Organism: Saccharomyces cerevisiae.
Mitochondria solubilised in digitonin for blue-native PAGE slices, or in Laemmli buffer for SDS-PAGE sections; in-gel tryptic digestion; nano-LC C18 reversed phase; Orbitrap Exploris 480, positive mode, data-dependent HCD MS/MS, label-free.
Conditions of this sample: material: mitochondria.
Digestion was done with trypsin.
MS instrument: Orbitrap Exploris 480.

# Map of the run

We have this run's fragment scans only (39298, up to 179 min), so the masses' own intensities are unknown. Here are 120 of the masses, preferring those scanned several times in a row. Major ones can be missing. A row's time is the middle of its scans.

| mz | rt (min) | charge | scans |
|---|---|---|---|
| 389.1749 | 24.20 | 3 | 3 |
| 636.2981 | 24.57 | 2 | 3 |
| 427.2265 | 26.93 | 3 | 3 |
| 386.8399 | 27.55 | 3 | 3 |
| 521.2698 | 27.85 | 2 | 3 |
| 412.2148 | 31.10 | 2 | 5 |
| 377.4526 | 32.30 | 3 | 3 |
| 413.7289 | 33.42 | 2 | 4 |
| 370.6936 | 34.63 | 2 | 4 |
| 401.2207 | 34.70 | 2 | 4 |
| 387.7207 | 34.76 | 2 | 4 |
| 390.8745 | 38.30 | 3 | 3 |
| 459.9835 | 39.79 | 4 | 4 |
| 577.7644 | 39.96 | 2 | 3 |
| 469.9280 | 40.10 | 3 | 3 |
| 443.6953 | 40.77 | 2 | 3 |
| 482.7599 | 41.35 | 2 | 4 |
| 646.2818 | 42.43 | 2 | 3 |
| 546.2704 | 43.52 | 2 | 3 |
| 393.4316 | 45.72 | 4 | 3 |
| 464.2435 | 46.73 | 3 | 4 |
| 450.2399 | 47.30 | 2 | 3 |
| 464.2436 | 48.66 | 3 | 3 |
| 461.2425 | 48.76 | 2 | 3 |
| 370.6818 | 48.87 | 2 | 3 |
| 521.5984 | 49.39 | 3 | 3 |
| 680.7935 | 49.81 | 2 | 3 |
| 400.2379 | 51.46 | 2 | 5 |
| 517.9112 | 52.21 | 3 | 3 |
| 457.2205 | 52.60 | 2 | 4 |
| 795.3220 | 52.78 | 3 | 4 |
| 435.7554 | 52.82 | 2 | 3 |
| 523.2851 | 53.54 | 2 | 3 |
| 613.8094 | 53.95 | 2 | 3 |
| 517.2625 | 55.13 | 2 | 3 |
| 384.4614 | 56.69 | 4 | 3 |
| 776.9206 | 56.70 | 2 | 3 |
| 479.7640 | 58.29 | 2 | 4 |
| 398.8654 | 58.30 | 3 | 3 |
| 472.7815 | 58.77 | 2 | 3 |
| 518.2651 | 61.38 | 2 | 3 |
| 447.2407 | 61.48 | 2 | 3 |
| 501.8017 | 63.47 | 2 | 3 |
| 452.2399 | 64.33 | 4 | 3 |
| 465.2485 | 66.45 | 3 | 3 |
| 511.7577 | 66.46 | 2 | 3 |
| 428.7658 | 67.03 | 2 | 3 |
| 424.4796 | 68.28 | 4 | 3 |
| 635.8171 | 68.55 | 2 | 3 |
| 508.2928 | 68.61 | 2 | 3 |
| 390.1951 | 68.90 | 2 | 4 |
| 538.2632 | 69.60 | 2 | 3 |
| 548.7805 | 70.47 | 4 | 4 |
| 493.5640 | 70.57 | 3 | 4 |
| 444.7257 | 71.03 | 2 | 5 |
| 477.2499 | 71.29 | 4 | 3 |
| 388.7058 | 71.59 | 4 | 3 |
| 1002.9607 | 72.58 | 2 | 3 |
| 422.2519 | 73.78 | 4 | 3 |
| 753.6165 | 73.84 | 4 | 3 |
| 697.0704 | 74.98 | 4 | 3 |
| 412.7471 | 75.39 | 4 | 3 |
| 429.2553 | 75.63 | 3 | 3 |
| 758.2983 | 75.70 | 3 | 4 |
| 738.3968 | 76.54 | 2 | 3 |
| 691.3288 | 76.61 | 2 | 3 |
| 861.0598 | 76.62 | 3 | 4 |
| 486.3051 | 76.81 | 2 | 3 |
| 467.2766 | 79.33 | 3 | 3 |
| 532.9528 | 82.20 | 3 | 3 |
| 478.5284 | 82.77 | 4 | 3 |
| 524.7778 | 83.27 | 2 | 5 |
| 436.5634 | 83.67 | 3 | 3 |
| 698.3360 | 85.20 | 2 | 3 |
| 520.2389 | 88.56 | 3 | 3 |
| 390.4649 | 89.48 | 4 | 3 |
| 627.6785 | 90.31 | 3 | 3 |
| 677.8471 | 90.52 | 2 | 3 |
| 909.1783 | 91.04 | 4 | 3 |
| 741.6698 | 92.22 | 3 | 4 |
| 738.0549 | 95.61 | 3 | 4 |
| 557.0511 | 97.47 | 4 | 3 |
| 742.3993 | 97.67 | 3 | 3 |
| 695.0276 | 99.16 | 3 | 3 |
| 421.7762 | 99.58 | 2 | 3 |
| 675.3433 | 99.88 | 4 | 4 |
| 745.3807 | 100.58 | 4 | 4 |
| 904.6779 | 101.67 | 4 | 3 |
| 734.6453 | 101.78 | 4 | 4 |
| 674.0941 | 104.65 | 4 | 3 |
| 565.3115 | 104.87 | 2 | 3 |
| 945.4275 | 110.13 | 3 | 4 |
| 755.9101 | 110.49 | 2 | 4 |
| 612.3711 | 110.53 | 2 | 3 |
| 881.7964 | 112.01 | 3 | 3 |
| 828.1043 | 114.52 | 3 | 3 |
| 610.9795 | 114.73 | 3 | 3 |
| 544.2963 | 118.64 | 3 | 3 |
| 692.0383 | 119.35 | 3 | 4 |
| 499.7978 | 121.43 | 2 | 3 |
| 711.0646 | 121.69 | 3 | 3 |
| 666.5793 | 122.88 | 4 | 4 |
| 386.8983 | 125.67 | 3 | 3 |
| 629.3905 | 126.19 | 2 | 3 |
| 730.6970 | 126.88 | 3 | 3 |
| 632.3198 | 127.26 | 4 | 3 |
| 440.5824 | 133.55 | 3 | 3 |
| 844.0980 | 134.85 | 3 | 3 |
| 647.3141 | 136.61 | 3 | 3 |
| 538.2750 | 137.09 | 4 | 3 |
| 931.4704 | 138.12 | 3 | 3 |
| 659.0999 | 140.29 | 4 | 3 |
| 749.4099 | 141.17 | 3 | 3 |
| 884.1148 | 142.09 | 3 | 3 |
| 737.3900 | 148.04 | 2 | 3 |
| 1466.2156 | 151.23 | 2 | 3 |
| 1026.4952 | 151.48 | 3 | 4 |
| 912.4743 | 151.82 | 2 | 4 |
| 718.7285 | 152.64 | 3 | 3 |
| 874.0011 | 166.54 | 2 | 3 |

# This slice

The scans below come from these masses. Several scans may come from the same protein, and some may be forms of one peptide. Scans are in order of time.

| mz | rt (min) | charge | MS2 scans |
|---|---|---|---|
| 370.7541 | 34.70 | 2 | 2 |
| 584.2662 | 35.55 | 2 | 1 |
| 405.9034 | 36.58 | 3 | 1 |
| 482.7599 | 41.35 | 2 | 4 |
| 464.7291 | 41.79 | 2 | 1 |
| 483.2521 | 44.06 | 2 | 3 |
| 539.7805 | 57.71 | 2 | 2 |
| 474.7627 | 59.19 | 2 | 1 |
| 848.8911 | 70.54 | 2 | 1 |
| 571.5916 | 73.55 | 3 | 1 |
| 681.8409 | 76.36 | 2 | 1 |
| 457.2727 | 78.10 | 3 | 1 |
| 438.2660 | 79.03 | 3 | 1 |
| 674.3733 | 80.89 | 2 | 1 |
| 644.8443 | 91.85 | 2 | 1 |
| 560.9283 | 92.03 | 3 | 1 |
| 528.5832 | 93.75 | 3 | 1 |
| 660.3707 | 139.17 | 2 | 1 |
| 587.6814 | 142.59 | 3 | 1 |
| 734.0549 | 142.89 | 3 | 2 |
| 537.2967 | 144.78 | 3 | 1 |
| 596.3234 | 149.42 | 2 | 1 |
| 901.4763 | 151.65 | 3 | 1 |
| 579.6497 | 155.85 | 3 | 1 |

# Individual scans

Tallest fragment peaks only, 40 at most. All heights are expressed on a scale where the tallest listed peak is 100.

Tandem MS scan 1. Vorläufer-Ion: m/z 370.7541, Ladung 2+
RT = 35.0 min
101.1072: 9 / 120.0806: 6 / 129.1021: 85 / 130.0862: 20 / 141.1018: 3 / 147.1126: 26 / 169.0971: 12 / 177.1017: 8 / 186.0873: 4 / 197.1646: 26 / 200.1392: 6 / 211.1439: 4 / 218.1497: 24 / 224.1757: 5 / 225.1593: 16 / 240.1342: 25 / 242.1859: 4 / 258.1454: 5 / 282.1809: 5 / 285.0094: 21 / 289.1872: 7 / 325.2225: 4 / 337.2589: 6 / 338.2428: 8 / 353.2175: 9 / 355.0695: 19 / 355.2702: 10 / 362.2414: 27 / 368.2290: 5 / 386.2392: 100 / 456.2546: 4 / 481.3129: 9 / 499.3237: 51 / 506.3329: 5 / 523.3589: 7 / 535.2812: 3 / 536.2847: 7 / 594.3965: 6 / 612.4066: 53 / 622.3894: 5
Labelled peaks: y1 at 147.1126, y2 at 218.1497, y3 at 289.1872, y4 at 386.2392, y5 at 499.3237, y6 at 612.4066, b2 at 242.1859, b3 at 355.2702, b5 at 523.3589, b6 at 594.3965, y1-H2O at 129.1021, y1-NH3 at 130.0862, y2-H2O at 200.1392, y4-H2O at 368.2290, b2-H2O at 224.1757, b2-NH3 at 225.1593, b3-H2O at 337.2589, b3-NH3 at 338.2428, b5-NH3 at 506.3329, a1 at 101.1072, precursor-NH3++ at 362.2414, internal-PA-CO at 141.1018, internal-PA at 169.0971, internal-LP at 211.1439, internal-PAA at 240.1342, internal-LPA at 282.1809, internal-LPAA at 353.2175
Leading candidate: KLLPAAK [0.99]

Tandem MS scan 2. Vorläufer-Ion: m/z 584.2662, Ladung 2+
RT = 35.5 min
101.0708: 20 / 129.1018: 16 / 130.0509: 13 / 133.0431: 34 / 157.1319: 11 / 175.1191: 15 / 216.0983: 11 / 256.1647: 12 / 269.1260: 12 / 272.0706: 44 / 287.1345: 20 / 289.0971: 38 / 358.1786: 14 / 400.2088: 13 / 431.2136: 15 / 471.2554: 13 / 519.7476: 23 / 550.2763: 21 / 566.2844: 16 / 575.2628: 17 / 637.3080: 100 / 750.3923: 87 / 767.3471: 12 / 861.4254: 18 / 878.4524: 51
Labelled peaks: y1 at 175.1191, y4 at 550.2763, y5 at 637.3080, y6 at 750.3923, y7 at 878.4524, y8++ at 519.7476, b1 at 130.0509, y7-NH3 at 861.4254, y7-NH3++ at 431.2136, b2-H2O at 272.0706, precursor-H2O++ at 575.2628, internal-C(+57.02)Q at 289.0971, imm(Q) at 101.0708, imm(C(cam)) at 133.0431
Leading candidate: (+42.01)-SC(+57.02)QISC(+57.02)KSR [0.99]

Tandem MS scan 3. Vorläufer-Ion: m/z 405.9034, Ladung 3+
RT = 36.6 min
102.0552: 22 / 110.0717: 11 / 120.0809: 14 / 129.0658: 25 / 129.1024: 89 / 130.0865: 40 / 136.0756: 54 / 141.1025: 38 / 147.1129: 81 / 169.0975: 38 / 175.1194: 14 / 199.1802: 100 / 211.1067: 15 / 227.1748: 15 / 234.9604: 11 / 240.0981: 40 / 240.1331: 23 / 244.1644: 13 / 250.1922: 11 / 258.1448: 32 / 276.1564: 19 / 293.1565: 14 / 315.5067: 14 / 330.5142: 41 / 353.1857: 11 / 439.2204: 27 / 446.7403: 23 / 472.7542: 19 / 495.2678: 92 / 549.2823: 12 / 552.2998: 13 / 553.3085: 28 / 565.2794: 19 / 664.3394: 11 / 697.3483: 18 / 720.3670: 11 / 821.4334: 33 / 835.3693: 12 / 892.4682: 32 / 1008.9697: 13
Labelled peaks: y1 at 147.1129, y2 at 276.1564, y5 at 565.2794, y7 at 821.4334, y8 at 892.4682, y8++ at 446.7403, y9++ at 495.2678, y9+++ at 330.5142, b2 at 227.1748, y1-H2O at 129.1024, y1-NH3 at 130.0865, y2-H2O at 258.1448, a2 at 199.1802, internal-PA-CO at 141.1025, internal-PA at 169.0975, internal-PAA at 240.1331, imm(E) at 102.0552
Leading candidate: LLPAAK(+57.02)TSTEK [0.75]

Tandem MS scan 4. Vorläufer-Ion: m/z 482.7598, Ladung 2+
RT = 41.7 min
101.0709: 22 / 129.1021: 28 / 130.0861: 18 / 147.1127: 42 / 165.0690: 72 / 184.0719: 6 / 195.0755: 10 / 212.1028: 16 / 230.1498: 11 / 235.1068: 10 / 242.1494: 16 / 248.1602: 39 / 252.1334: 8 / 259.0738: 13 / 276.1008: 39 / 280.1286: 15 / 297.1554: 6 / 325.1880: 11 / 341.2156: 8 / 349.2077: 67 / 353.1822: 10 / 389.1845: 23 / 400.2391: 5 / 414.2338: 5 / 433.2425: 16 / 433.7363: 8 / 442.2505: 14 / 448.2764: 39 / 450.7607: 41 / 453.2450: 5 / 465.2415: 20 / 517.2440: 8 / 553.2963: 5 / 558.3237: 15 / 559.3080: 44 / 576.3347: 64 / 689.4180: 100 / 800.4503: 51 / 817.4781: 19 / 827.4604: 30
Labelled peaks: y1 at 147.1127, y2 at 248.1602, y3 at 349.2077, y4 at 448.2764, y5 at 576.3347, y6 at 689.4180, y7 at 817.4781, b2 at 276.1008, b3 at 389.1845, b4 at 517.2440, y1-H2O at 129.1021, y1-NH3 at 130.0861, y2-H2O at 230.1498, y5-H2O at 558.3237, y5-NH3 at 559.3080, y7-NH3 at 800.4503, y7-H2O++ at 400.2391, b2-CH4SO at 212.1028, b2-NH3 at 259.0738, b3-CH4SO at 325.1880, b4-CH4SO at 453.2450, precursor-CH4SO++ at 450.7607, internal-QL at 242.1494, internal-LQV at 341.2156, imm(Q) at 101.0709
Leading candidate: M(+15.99)QLQVTTK [0.99]

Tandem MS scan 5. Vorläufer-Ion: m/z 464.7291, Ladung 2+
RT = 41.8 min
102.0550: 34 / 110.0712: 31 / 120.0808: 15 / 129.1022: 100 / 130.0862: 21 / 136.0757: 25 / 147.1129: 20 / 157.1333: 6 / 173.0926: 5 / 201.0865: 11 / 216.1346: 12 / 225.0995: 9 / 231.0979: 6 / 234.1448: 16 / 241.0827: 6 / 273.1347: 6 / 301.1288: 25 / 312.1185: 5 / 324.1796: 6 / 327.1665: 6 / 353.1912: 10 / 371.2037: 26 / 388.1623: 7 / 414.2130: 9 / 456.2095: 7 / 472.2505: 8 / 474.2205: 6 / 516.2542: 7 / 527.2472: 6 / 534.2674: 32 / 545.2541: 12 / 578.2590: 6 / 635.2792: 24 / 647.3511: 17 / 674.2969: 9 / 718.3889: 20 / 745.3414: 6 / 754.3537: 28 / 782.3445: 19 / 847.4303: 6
Labelled peaks: y1 at 147.1129, b4 at 578.2590, b5 at 635.2792, b6 at 782.3445, y1-H2O at 129.1022, y1-NH3 at 130.0862, a6 at 754.3537, precursor-NH3++ at 456.2095, imm(E) at 102.0550, imm(F) at 120.0808, imm(Y) at 136.0757
Leading candidate: YREEGFK [0.90]

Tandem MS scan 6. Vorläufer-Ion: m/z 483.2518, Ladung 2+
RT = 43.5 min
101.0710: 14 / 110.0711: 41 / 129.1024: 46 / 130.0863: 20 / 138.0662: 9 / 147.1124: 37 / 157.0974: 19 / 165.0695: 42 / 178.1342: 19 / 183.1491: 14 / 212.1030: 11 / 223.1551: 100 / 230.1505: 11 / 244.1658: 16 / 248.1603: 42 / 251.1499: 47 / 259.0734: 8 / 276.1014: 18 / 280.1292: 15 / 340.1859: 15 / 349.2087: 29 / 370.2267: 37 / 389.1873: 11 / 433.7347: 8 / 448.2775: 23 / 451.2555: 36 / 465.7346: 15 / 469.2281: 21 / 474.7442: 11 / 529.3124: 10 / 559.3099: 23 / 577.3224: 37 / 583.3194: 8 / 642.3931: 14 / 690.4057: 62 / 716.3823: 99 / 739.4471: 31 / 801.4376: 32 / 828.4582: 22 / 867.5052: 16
Compared with scan 4, the neutral mass is about 0.98 Da heavier. Shared peaks include scan 4's b2, b3, y1, y2, y3 and y4. Shifted by that mass: scan 4's y5 to 577.3224, y6 to 690.4057.
Labelled peaks: y1 at 147.1124, y2 at 248.1603, y3 at 349.2087, y4 at 448.2775, y5 at 577.3224, y6 at 690.4057, b2 at 276.1014, b3 at 389.1873, y1-H2O at 129.1024, y1-NH3 at 130.0863, y2-H2O at 230.1505, y5-H2O at 559.3099, y7-NH3 at 801.4376, b2-CH4SO at 212.1030, b2-NH3 at 259.0734, precursor-CH4SO++ at 451.2555, precursor-NH3++ at 474.7442, imm(Q) at 101.0710
Leading candidate: M(+15.99)QLQ(+0.98)VTTK [0.99]

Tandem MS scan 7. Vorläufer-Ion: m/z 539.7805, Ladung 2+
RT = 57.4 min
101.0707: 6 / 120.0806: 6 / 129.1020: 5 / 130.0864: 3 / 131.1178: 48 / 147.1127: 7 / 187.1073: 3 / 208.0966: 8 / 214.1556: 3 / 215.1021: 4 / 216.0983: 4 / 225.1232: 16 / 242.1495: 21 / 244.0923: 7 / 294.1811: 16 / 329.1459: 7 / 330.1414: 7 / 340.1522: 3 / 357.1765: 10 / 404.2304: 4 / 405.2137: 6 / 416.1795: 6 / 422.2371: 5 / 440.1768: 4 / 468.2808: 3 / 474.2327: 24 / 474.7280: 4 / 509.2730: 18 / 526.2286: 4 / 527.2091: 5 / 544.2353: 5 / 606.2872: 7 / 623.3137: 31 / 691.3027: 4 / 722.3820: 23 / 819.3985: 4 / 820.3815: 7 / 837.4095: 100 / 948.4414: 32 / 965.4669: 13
Labelled peaks: y1 at 147.1127, y2 at 294.1811, y3 at 422.2371, y4 at 509.2730, y5 at 623.3137, y6 at 722.3820, y7 at 837.4095, y8 at 965.4669, b2 at 242.1495, b3 at 357.1765, y1-H2O at 129.1020, y1-NH3 at 130.0864, y3-H2O at 404.2304, y3-NH3 at 405.2137, y5-NH3 at 606.2872, y7-H2O at 819.3985, y7-NH3 at 820.3815, y8-NH3 at 948.4414, y8-H2O++ at 474.2327, y8-NH3++ at 474.7280, b2-NH3 at 225.1232, b3-NH3 at 340.1522, a2 at 214.1556, internal-DV-CO at 187.1073, internal-DV at 215.1021, internal-SQ at 216.0983, internal-QD at 244.0923, internal-DVN at 329.1459, internal-NSQ at 330.1414, internal-DVNS at 416.1795, imm(Q) at 101.0707, imm(F) at 120.0806
Leading candidate: LQDVNSQFK [0.99]

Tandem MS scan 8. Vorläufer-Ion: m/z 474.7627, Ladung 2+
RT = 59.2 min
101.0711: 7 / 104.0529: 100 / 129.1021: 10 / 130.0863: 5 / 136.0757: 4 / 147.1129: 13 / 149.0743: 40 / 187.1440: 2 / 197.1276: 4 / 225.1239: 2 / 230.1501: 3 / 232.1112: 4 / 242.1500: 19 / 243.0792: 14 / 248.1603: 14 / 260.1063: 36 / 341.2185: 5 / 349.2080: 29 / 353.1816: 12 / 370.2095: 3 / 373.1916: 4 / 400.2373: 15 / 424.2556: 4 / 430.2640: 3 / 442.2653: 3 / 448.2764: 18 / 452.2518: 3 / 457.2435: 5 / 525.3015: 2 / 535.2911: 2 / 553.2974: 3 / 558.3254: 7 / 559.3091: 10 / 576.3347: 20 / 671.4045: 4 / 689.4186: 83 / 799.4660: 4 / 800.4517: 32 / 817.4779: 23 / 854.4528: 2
Compared with scan 4, the neutral mass is about 15.99 Da lighter. Recurring here: scan 4's y1, y2, y3, y4, y5, y6 and y7. Shifted by that mass: scan 4's b2 to 260.1063, b3 to 373.1916.
Labelled peaks: y1 at 147.1129, y2 at 248.1603, y3 at 349.2080, y4 at 448.2764, y5 at 576.3347, y6 at 689.4186, y7 at 817.4779, b2 at 260.1063, b3 at 373.1916, y1-H2O at 129.1021, y1-NH3 at 130.0863, y2-H2O at 230.1501, y4-H2O at 430.2640, y5-H2O at 558.3254, y5-NH3 at 559.3091, y6-H2O at 671.4045, y7-H2O at 799.4660, y7-NH3 at 800.4517, y7-H2O++ at 400.2373, b2-NH3 at 243.0792, a2 at 232.1112, internal-QL at 242.1500, internal-LQV at 341.2185, internal-QLQ at 370.2095, internal-LQVT at 442.2653, imm(Q) at 101.0711, imm(M) at 104.0529
Leading candidate: MQLQVTTK [0.99]

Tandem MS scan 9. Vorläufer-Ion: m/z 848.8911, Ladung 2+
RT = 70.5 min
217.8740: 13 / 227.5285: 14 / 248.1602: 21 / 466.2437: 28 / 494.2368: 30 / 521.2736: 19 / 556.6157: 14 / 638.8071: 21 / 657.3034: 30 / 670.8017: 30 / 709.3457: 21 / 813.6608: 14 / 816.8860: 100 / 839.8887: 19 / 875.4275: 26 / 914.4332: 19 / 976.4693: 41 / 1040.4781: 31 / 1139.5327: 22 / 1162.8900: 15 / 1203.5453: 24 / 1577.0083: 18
Labelled peaks: y2 at 248.1602, y4 at 521.2736, y9 at 1040.4781, y10 at 1203.5453, y11++ at 670.8017, b5 at 494.2368, b6 at 657.3034, b9 at 914.4332, y8-CH4SO at 875.4275, y11-CH4SO++ at 638.8071, a5 at 466.2437, precursor-CH4SO++ at 816.8860, precursor-H2O++ at 839.8887
Leading candidate: AAVDHYTGVM(+15.99)DC(+57.02)LTK [0.90]

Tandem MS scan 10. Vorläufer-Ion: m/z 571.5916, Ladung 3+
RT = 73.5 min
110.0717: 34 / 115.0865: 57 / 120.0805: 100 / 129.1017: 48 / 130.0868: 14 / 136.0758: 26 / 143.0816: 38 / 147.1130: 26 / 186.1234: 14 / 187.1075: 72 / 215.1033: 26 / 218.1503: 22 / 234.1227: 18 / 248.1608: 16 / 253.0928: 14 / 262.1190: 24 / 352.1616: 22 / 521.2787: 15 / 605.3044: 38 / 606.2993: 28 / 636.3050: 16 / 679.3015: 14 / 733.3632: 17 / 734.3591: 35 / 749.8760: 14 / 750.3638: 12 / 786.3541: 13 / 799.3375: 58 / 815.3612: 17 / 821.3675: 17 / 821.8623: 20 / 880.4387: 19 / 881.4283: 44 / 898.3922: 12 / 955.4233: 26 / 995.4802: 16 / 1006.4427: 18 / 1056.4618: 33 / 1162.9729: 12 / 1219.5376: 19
Relative to scan 9, this peptide measures about 15.99 Da heavier. The peaks in common include scan 9's y2 and y4. Shifted by that mass: that scan's y9 to 1056.4618, y10 to 1219.5376.
Labelled peaks: y1 at 147.1130, y2 at 248.1608, y4 at 521.2787, y5 at 636.3050, y6 at 799.3375, y7 at 898.3922, y8 at 955.4233, y9 at 1056.4618, y10 at 1219.5376, y14++ at 821.3675, b2 at 143.0816, b8 at 815.3612, y1-H2O at 129.1017, y1-NH3 at 130.0868, a2 at 115.0865, internal-VDH at 352.1616, imm(H) at 110.0717, imm(Y) at 136.0758, y14++ 13C at 821.8623
Leading candidate: AAVDHYTGVM(+31.99)DC(+57.02)LTK [0.90]

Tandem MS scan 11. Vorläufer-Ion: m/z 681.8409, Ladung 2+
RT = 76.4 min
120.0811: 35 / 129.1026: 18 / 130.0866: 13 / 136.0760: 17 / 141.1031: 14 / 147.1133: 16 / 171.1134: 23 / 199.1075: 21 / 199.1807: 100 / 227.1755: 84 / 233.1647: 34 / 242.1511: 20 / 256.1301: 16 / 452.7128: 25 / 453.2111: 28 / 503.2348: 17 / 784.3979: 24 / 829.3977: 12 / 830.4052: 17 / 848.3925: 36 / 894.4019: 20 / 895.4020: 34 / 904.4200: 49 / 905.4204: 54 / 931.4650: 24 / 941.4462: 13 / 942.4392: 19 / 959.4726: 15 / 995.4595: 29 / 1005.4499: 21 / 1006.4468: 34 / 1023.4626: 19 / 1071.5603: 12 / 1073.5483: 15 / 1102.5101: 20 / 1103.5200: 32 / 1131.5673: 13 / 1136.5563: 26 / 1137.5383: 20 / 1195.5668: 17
Labelled peaks: y1 at 147.1133, y8 at 904.4200, y8++ at 452.7128, y9 at 1005.4499, y9++ at 503.2348, y10 at 1102.5101, y1-H2O at 129.1026, y1-NH3 at 130.0866, a2 at 233.1647, imm(F) at 120.0811, y8++ 13C at 453.2111, y8 13C at 905.4204
Leading candidate: IFPTPNGEMTQK [0.90]

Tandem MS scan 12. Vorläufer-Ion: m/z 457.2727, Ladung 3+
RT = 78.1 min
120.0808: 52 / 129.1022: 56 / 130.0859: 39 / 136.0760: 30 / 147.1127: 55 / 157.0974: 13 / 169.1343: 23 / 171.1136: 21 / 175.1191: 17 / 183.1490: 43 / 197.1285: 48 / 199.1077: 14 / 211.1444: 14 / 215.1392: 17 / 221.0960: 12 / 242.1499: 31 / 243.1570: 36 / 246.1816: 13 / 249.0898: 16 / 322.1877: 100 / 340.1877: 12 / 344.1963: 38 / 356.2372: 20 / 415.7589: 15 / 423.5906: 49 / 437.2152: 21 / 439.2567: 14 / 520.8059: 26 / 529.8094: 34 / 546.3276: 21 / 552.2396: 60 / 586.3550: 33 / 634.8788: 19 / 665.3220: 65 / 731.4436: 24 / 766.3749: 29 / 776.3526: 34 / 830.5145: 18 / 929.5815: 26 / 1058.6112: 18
Labelled peaks: y1 at 147.1127, y2 at 246.1816, y5 at 546.3276, y6 at 731.4436, y7 at 830.5145, y7++ at 415.7589, y8 at 929.5815, y9 at 1058.6112, y9++ at 529.8094, y10++ at 586.3550, y11++ at 634.8788, y11+++ at 423.5906, b2 at 199.1077, y1-H2O at 129.1022, y1-NH3 at 130.0859, y9-H2O++ at 520.8059, a2 at 171.1136, internal-PIE at 340.1877, internal-PIEV at 439.2567
Leading candidate: TPIEVVK(+57.02)NSVVK [0.90]

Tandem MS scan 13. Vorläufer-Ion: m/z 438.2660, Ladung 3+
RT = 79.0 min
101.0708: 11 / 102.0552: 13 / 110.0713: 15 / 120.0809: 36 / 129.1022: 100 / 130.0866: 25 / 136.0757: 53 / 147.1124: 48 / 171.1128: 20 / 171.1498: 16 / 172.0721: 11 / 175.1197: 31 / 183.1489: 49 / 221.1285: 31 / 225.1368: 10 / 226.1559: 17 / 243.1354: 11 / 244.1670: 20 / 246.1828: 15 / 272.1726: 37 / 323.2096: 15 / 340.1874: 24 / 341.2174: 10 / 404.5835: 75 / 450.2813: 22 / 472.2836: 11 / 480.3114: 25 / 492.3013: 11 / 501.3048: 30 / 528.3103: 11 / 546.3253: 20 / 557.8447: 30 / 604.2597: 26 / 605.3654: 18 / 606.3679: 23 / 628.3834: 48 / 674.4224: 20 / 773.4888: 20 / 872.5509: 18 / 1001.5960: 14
Compared with scan 12, the neutral mass is about 57.02 Da lighter. Shared peaks include scan 12's y1, y2 and y5. Moved by the same mass, divided by the ion's charge: that scan's y6 to 674.4224, y7 to 773.4888, y8 to 872.5509, y9 to 1001.5960, y9++ to 501.3048.
Labelled peaks: y1 at 147.1124, y2 at 246.1828, y5 at 546.3253, y6 at 674.4224, y7 at 773.4888, y8 at 872.5509, y9 at 1001.5960, y9++ at 501.3048, y10++ at 557.8447, y11++ at 606.3679, y11+++ at 404.5835, y1-H2O at 129.1022, y1-NH3 at 130.0866, y5-H2O at 528.3103, y9-H2O++ at 492.3013, a2 at 171.1128, internal-PIE at 340.1874, imm(E) at 102.0552
Leading candidate: TPIEVVKNSVVK [0.99]

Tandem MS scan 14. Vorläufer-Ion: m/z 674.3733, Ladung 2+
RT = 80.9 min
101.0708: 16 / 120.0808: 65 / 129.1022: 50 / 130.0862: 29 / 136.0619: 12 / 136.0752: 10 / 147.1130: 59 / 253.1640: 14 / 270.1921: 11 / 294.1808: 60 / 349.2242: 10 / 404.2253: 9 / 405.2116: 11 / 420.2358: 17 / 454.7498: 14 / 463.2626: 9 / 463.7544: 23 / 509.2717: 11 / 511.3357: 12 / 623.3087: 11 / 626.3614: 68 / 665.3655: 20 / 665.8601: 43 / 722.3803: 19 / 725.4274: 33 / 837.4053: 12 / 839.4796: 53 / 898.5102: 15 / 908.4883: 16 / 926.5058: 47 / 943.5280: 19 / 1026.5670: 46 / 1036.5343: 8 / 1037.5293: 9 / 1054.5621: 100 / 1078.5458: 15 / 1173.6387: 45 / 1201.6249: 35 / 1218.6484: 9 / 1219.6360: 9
Against scan 7, the neutral mass is about 269.19 Da heavier. Shared peaks include that scan's y1, y2, y4, y5, y6 and y7. Moved by the same mass: that scan's b2 to 511.3357 (b4 here), b3 to 626.3614 (b5 here).
Labelled peaks: y1 at 147.1130, y2 at 294.1808, y4 at 509.2717, y5 at 623.3087, y6 at 722.3803, y7 at 837.4053, y9 at 1078.5458, b2 at 270.1921, b4 at 511.3357, b5 at 626.3614, b6 at 725.4274, b7 at 839.4796, b7++ at 420.2358, b8 at 926.5058, b8++ at 463.7544, b9 at 1054.5621, b10 at 1201.6249, y1-H2O at 129.1022, y1-NH3 at 130.0862, y3-H2O at 404.2253, y3-NH3 at 405.2116, b2-NH3 at 253.1640, b8-H2O at 908.4883, b8-H2O++ at 454.7498, b9-NH3 at 1037.5293, a8 at 898.5102, a9 at 1026.5670, a10 at 1173.6387, precursor-H2O++ at 665.3655, precursor-NH3++ at 665.8601, imm(Q) at 101.0708, imm(F) at 120.0808
Leading candidate: IRLQDVNSQFK [0.99]

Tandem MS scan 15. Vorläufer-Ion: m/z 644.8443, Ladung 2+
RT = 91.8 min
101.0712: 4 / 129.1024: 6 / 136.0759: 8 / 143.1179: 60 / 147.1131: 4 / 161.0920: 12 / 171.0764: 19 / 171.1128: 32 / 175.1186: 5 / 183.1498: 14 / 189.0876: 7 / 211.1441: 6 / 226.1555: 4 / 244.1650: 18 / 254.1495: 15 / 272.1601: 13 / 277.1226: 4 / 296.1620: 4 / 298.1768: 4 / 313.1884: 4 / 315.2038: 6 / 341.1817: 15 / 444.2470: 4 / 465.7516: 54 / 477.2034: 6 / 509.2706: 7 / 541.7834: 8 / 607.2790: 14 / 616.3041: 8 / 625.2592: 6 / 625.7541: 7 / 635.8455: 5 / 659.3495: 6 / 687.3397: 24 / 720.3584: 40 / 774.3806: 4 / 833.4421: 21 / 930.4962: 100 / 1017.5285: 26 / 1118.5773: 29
Labelled peaks: y1 at 147.1131, y2 at 244.1650, y3 at 315.2038, y4 at 444.2470, y5 at 607.2790, y6 at 720.3584, y7 at 833.4421, y8 at 930.4962, y8++ at 465.7516, y9 at 1017.5285, y9++ at 509.2706, y10 at 1118.5773, b2 at 171.1128, b3 at 272.1601, y1-H2O at 129.1024, y2-H2O at 226.1555, y3-NH3 at 298.1768, b3-H2O at 254.1495, b4-H2O at 341.1817, a2 at 143.1179, precursor-H2O++ at 635.8455, internal-TS-CO at 161.0920, internal-TS-H2O at 171.0764, internal-PI-CO at 183.1498, internal-TS at 189.0876, internal-PI at 211.1441, internal-LM(+31.99) at 277.1226, internal-LM(+31.99)EA at 477.2034, internal-PILM(+31.99)E at 616.3041, internal-PILM(+31.99)EA at 687.3397
Leading candidate: GITSPILM(+31.99)EAPK [0.90]

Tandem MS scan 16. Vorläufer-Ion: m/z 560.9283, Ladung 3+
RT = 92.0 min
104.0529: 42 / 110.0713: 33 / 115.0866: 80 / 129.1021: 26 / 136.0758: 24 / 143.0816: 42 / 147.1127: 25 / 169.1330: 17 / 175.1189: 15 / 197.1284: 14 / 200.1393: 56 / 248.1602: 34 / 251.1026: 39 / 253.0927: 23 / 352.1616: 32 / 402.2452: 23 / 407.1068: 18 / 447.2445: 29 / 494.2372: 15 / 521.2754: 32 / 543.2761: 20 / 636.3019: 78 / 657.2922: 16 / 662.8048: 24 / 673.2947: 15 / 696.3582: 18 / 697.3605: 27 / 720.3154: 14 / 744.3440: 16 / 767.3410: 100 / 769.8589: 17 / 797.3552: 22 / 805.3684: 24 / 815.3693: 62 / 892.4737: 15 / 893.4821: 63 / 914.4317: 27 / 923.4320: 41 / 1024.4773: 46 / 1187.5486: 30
Compared with scan 9, the neutral mass is about 16.00 Da lighter. Recurring here: that scan's b5, b6, b9, y2 and y4. Shifted by that mass, divided by the ion's charge: that scan's y9 to 1024.4773, y10 to 1187.5486, y11++ to 662.8048.
Labelled peaks: y1 at 147.1127, y2 at 248.1602, y4 at 521.2754, y5 at 636.3019, y6 at 767.3410, y8 at 923.4320, y9 at 1024.4773, y10 at 1187.5486, y11++ at 662.8048, y12++ at 720.3154, y13++ at 769.8589, y14++ at 805.3684, b2 at 143.0816, b5 at 494.2372, b6 at 657.2922, b8 at 815.3693, b9 at 914.4317, y1-H2O at 129.1021, b8-H2O at 797.3552, a2 at 115.0866, internal-DH at 253.0927, internal-VDH at 352.1616, internal-MDC(+57.02) at 407.1068, imm(M) at 104.0529, imm(H) at 110.0713, imm(Y) at 136.0758
Leading candidate: AAVDHYTGVMDC(+57.02)LTK [0.99]

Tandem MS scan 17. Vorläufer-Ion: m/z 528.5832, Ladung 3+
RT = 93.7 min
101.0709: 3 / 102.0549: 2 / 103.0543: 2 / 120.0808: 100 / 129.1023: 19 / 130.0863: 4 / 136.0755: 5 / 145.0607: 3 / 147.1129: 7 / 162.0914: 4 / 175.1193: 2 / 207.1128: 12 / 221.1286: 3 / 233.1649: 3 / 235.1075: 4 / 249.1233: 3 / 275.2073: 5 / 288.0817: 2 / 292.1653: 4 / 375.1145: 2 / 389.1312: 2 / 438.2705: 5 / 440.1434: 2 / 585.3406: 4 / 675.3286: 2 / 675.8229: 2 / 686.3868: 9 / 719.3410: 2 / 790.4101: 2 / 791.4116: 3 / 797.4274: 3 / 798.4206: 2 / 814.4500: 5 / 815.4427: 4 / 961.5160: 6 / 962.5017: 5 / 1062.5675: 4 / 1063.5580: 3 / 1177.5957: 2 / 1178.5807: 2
Labelled peaks: y1 at 147.1129, y2 at 275.2073, y3 at 438.2705, y4 at 585.3406, y5 at 686.3868, y6 at 814.4500, y7 at 961.5160, y8 at 1062.5675, y9 at 1177.5957, y11++ at 675.3286, b2 at 235.1075, y1-H2O at 129.1023, y1-NH3 at 130.0863, y6-NH3 at 797.4274, a2 at 207.1128, internal-SG at 145.0607, internal-TF-CO at 221.1286, internal-TF at 249.1233, internal-GN(+0.98)D at 288.0817, internal-YK at 292.1653, internal-SGN(+0.98)D at 375.1145, internal-GN(+0.98)DT at 389.1312, imm(Q) at 101.0709, imm(F) at 120.0808, imm(Y) at 136.0755
Leading candidate: FSGN(+0.98)DTFQTFYKK [0.80] or FSGNDTFQ(+0.98)TFYKK [0.15]

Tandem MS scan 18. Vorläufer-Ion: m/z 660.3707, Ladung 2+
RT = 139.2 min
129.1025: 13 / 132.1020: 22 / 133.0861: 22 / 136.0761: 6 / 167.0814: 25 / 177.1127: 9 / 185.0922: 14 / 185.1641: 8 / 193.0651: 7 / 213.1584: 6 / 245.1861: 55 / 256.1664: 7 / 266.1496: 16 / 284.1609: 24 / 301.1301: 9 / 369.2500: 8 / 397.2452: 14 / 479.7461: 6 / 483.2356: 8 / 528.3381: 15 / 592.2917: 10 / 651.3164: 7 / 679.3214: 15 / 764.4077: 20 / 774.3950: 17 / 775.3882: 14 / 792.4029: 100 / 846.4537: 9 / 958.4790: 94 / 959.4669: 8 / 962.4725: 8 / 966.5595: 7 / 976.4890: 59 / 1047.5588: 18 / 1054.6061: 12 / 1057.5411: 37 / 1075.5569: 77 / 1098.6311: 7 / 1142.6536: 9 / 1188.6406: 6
Labelled peaks: y1 at 132.1020, y2 at 245.1861, y5 at 528.3381, b4 at 592.2917, b5 at 679.3214, b6 at 792.4029, b8 at 976.4890, b9 at 1075.5569, b10 at 1188.6406, b6-H2O at 774.3950, b8-H2O at 958.4790, b8-NH3 at 959.4669, b8-H2O++ at 479.7461, b9-H2O at 1057.5411, a6 at 764.4077, a9 at 1047.5588, internal-PS-H2O at 167.0814, internal-PS at 185.0922, internal-VL-CO at 185.1641, internal-VL at 213.1584, internal-PSV-H2O at 266.1496, internal-PSV at 284.1609, internal-NW at 301.1301, internal-LPSV at 397.2452, imm(Y) at 136.0761
Leading candidate: KYNWSLPSVLL [0.99]

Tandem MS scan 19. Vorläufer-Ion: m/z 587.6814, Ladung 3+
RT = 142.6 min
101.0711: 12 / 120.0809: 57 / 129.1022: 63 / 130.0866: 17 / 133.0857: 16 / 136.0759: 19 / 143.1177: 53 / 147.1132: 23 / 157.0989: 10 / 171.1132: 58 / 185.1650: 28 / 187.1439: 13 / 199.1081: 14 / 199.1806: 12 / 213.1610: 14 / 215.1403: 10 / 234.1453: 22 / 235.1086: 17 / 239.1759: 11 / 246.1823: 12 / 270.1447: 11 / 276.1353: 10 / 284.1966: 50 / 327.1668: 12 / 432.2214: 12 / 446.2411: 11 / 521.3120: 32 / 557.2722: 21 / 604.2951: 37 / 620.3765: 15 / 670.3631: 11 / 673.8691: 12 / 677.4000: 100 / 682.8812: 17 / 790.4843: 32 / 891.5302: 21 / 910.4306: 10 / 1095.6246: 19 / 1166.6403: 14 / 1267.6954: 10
Labelled peaks: y1 at 147.1132, y2 at 246.1823, y5 at 521.3120, y6 at 620.3765, y7 at 677.4000, y8 at 790.4843, y9 at 891.5302, y11 at 1095.6246, y13 at 1267.6954, y14++ at 682.8812, b2 at 171.1132, b3 at 284.1966, y1-H2O at 129.1022, y1-NH3 at 130.0866, y14-H2O++ at 673.8691, a2 at 143.1177, internal-GV at 157.0989, internal-VI-CO at 185.1650, internal-TL-CO at 187.1439, internal-PT at 199.1081, internal-VI at 213.1610, internal-TL at 215.1403, internal-PTA at 270.1447, internal-AGF at 276.1353, internal-PTAG at 327.1668, imm(F) at 120.0809
Leading candidate: AVILPTAGFTLGVGAFVK [0.99]

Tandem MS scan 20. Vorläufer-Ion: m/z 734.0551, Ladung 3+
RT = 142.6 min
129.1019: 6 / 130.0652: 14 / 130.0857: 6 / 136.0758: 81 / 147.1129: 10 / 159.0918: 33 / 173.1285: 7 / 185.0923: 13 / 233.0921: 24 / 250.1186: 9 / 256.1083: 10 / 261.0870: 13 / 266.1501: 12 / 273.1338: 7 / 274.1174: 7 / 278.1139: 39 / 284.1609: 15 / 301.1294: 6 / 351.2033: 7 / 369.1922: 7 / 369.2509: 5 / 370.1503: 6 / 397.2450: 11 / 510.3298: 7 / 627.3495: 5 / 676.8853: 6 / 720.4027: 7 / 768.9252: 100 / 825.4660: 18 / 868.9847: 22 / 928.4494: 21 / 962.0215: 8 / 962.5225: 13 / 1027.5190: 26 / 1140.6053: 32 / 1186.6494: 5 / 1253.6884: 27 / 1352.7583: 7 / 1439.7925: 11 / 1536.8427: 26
Labelled peaks: y1 at 147.1129, y3 at 351.2033, y7 at 928.4494, y8 at 1027.5190, y9 at 1140.6053, y10 at 1253.6884, y10++ at 627.3495, y11 at 1352.7583, y11++ at 676.8853, y12 at 1439.7925, y12++ at 720.4027, y13 at 1536.8427, y13++ at 768.9252, y14++ at 825.4660, y15++ at 868.9847, y16++ at 962.0215, b2 at 278.1139, y1-H2O at 129.1019, y1-NH3 at 130.0857, b2-NH3 at 261.0870, a2 at 250.1186, internal-PS at 185.0923, internal-WS-H2O at 256.1083, internal-PSV-H2O at 266.1501, internal-NW-CO at 273.1338, internal-WS at 274.1174, internal-PSV at 284.1609, internal-NW at 301.1294, internal-LPSV at 397.2450, internal-PSVLL at 510.3298, imm(Y) at 136.0758, imm(W) at 159.0918, y16++ 13C at 962.5225
Leading candidate: YNWSLPSVLLVYREEGFK [0.99]

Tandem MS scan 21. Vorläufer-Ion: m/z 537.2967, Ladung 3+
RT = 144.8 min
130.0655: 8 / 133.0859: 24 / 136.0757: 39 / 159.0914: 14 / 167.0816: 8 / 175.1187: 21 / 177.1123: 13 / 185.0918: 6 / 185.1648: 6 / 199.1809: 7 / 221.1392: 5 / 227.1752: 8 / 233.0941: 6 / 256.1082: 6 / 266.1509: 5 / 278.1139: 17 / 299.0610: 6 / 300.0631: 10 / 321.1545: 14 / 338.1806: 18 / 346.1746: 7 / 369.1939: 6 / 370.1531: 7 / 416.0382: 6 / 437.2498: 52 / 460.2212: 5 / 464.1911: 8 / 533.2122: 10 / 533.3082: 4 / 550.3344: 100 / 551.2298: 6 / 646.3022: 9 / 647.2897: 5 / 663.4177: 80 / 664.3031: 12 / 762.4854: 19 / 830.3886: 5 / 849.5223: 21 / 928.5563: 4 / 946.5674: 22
Compared with scan 20, the neutral mass is about 590.28 Da lighter. Recurring here: that scan's b2. Shifted by that mass: scan 20's y7 to 338.1806 (y2 here), y8 to 437.2498 (y3 here), y9 to 550.3344 (y4 here), y10 to 663.4177 (y5 here), y11 to 762.4854 (y6 here).
Labelled peaks: y1 at 175.1187, y2 at 338.1806, y3 at 437.2498, y4 at 550.3344, y5 at 663.4177, y6 at 762.4854, y7 at 849.5223, y8 at 946.5674, b2 at 278.1139, b3 at 464.1911, b4 at 551.2298, b5 at 664.3031, y2-NH3 at 321.1545, y4-NH3 at 533.3082, y8-H2O at 928.5563, b4-H2O at 533.2122, b5-H2O at 646.3022, b5-NH3 at 647.2897, b7-H2O at 830.3886, internal-PS-H2O at 167.0816, internal-PS at 185.0918, internal-LL-CO at 199.1809, internal-LL at 227.1752, imm(Y) at 136.0757, imm(W) at 159.0914
Leading candidate: YNWSLPSVLLVYR [0.99]

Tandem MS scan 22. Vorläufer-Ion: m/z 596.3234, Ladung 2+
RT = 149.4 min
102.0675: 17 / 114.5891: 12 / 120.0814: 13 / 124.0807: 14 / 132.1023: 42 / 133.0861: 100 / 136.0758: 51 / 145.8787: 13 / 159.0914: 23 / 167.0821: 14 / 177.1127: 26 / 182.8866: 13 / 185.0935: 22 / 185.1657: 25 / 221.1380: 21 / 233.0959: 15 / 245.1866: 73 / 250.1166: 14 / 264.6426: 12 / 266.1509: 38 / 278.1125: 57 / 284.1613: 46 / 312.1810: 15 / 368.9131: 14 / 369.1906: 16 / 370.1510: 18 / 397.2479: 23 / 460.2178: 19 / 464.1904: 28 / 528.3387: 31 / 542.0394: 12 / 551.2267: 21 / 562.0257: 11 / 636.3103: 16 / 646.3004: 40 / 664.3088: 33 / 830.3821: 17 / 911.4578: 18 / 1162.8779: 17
Relative to scan 18, this peptide measures about 128.09 Da lighter. Recurring here: that scan's y1, y2 and y5. Moved by the same mass: that scan's b4 to 464.1904 (b3 here), b5 to 551.2267 (b4 here), b6 to 664.3088 (b5 here).
Labelled peaks: y1 at 132.1023, y2 at 245.1866, y5 at 528.3387, b2 at 278.1125, b3 at 464.1904, b4 at 551.2267, b5 at 664.3088, b5-H2O at 646.3004, b7-H2O at 830.3821, a2 at 250.1166, a5 at 636.3103, internal-PS-H2O at 167.0821, internal-PS at 185.0935, internal-PSV-H2O at 266.1509, internal-PSV at 284.1613, imm(Y) at 136.0758, imm(W) at 159.0914
Leading candidate: YNWSLPSVLL [0.99]

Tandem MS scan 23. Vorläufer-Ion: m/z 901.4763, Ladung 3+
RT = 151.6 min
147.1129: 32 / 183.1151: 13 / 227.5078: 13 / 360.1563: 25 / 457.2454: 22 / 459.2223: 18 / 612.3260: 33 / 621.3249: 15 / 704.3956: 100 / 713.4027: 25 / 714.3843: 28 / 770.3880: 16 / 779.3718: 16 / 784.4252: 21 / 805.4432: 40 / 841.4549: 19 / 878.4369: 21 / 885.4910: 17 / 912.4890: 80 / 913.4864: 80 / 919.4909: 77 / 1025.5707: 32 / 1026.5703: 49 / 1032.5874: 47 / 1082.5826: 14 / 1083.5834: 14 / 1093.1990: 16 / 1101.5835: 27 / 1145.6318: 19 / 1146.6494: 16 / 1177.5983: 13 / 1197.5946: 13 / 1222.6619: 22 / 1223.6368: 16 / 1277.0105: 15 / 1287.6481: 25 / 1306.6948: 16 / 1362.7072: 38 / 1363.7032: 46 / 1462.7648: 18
Labelled peaks: none
Leading candidate: not identified

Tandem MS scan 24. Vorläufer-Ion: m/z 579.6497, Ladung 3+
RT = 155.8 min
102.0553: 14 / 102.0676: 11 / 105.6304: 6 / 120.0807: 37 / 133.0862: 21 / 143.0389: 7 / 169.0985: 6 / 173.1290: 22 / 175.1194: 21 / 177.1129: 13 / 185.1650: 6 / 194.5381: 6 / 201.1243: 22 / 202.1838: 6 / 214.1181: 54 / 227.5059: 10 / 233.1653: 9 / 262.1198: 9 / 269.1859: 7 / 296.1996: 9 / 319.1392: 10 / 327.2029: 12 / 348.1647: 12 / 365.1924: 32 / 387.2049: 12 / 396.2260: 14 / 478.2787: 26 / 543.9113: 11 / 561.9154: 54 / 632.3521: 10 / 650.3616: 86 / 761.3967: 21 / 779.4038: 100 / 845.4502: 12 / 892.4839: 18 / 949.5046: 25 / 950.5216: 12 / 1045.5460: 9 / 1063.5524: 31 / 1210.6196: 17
Labelled peaks: y1 at 175.1194, y2 at 365.1924, y3 at 478.2787, y5 at 650.3616, y6 at 779.4038, y7 at 892.4839, y8 at 949.5046, y9 at 1063.5524, y10 at 1210.6196, b3 at 214.1181, b4 at 327.2029, b9 at 845.4502, y2-NH3 at 348.1647, y5-H2O at 632.3521, y6-H2O at 761.3967, y9-H2O at 1045.5460, b5-H2O at 396.2260, internal-LS-CO at 173.1290, internal-LS at 201.1243, internal-FN at 262.1198, internal-FNG at 319.1392, imm(E) at 102.0553, imm(F) at 120.0807
Leading candidate: GGVLSLFNGLEATIW(+3.99)R [0.90]

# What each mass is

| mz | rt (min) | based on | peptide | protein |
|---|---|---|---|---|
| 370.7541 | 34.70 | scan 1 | KLLPAAK | ODC1 |
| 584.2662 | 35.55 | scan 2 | (+42.01)-SC(+57.02)QISC(+57.02)KSR | KRT2 of Homo sapiens (or a close relative), a contaminant |
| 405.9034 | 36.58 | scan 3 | LLPAAK(+57.02)TSTEK (uncertain) | ODC1, if the peptide is right |
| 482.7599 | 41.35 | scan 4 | M(+15.99)QLQVTTK | ODC1 |
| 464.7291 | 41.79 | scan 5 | YREEGFK | ODC1 |
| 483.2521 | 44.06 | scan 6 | M(+15.99)QLQ(+0.98)VTTK | ODC1 |
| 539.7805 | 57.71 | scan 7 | LQDVNSQFK | ODC1 |
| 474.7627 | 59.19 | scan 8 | MQLQVTTK | ODC1 |
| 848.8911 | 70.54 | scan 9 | AAVDHYTGVM(+15.99)DC(+57.02)LTK | ODC1 |
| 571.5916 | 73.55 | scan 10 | AAVDHYTGVM(+31.99)DC(+57.02)LTK | ODC1 |
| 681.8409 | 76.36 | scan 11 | IFPTPNGEMTQK | ODC1 |
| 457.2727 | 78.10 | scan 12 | TPIEVVK(+57.02)NSVVK | ODC1 |
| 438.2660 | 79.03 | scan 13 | TPIEVVKNSVVK | ODC1 |
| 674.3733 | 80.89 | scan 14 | IRLQDVNSQFK | ODC1 |
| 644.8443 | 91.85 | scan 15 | GITSPILM(+31.99)EAPK | ODC1 |
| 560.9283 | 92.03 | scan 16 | AAVDHYTGVMDC(+57.02)LTK | ODC1 |
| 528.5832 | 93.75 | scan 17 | FSGN(+0.98)DTFQTFYKK (site uncertain) | ODC1 |
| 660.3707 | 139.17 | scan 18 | KYNWSLPSVLL | ODC1 |
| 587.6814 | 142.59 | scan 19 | AVILPTAGFTLGVGAFVK | MRX3 |
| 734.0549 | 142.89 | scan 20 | YNWSLPSVLLVYREEGFK | ODC1 |
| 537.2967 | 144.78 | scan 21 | YNWSLPSVLLVYR | ODC1 |
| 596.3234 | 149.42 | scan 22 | YNWSLPSVLL | ODC1 |
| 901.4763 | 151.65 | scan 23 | not assigned | - |
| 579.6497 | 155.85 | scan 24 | GGVLSLFNGLEATIW(+3.99)R | ODC1 |

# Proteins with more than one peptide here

- Scans 1, 4, 5, 6, 7, 8, 9, 10, 11, 12, 13, 14, 15, 16, 17, 18, 20, 21, 22 and 24: 15 peptides of Mitochondrial 2-oxodicarboxylate carrier 1 (ODC1, Q03028). These scans cover residues 39-46, 56-70, 83-94, 99-123, 148-186, 203-209 and 252-270 of its 310 residues. Scan 3 may belong here too.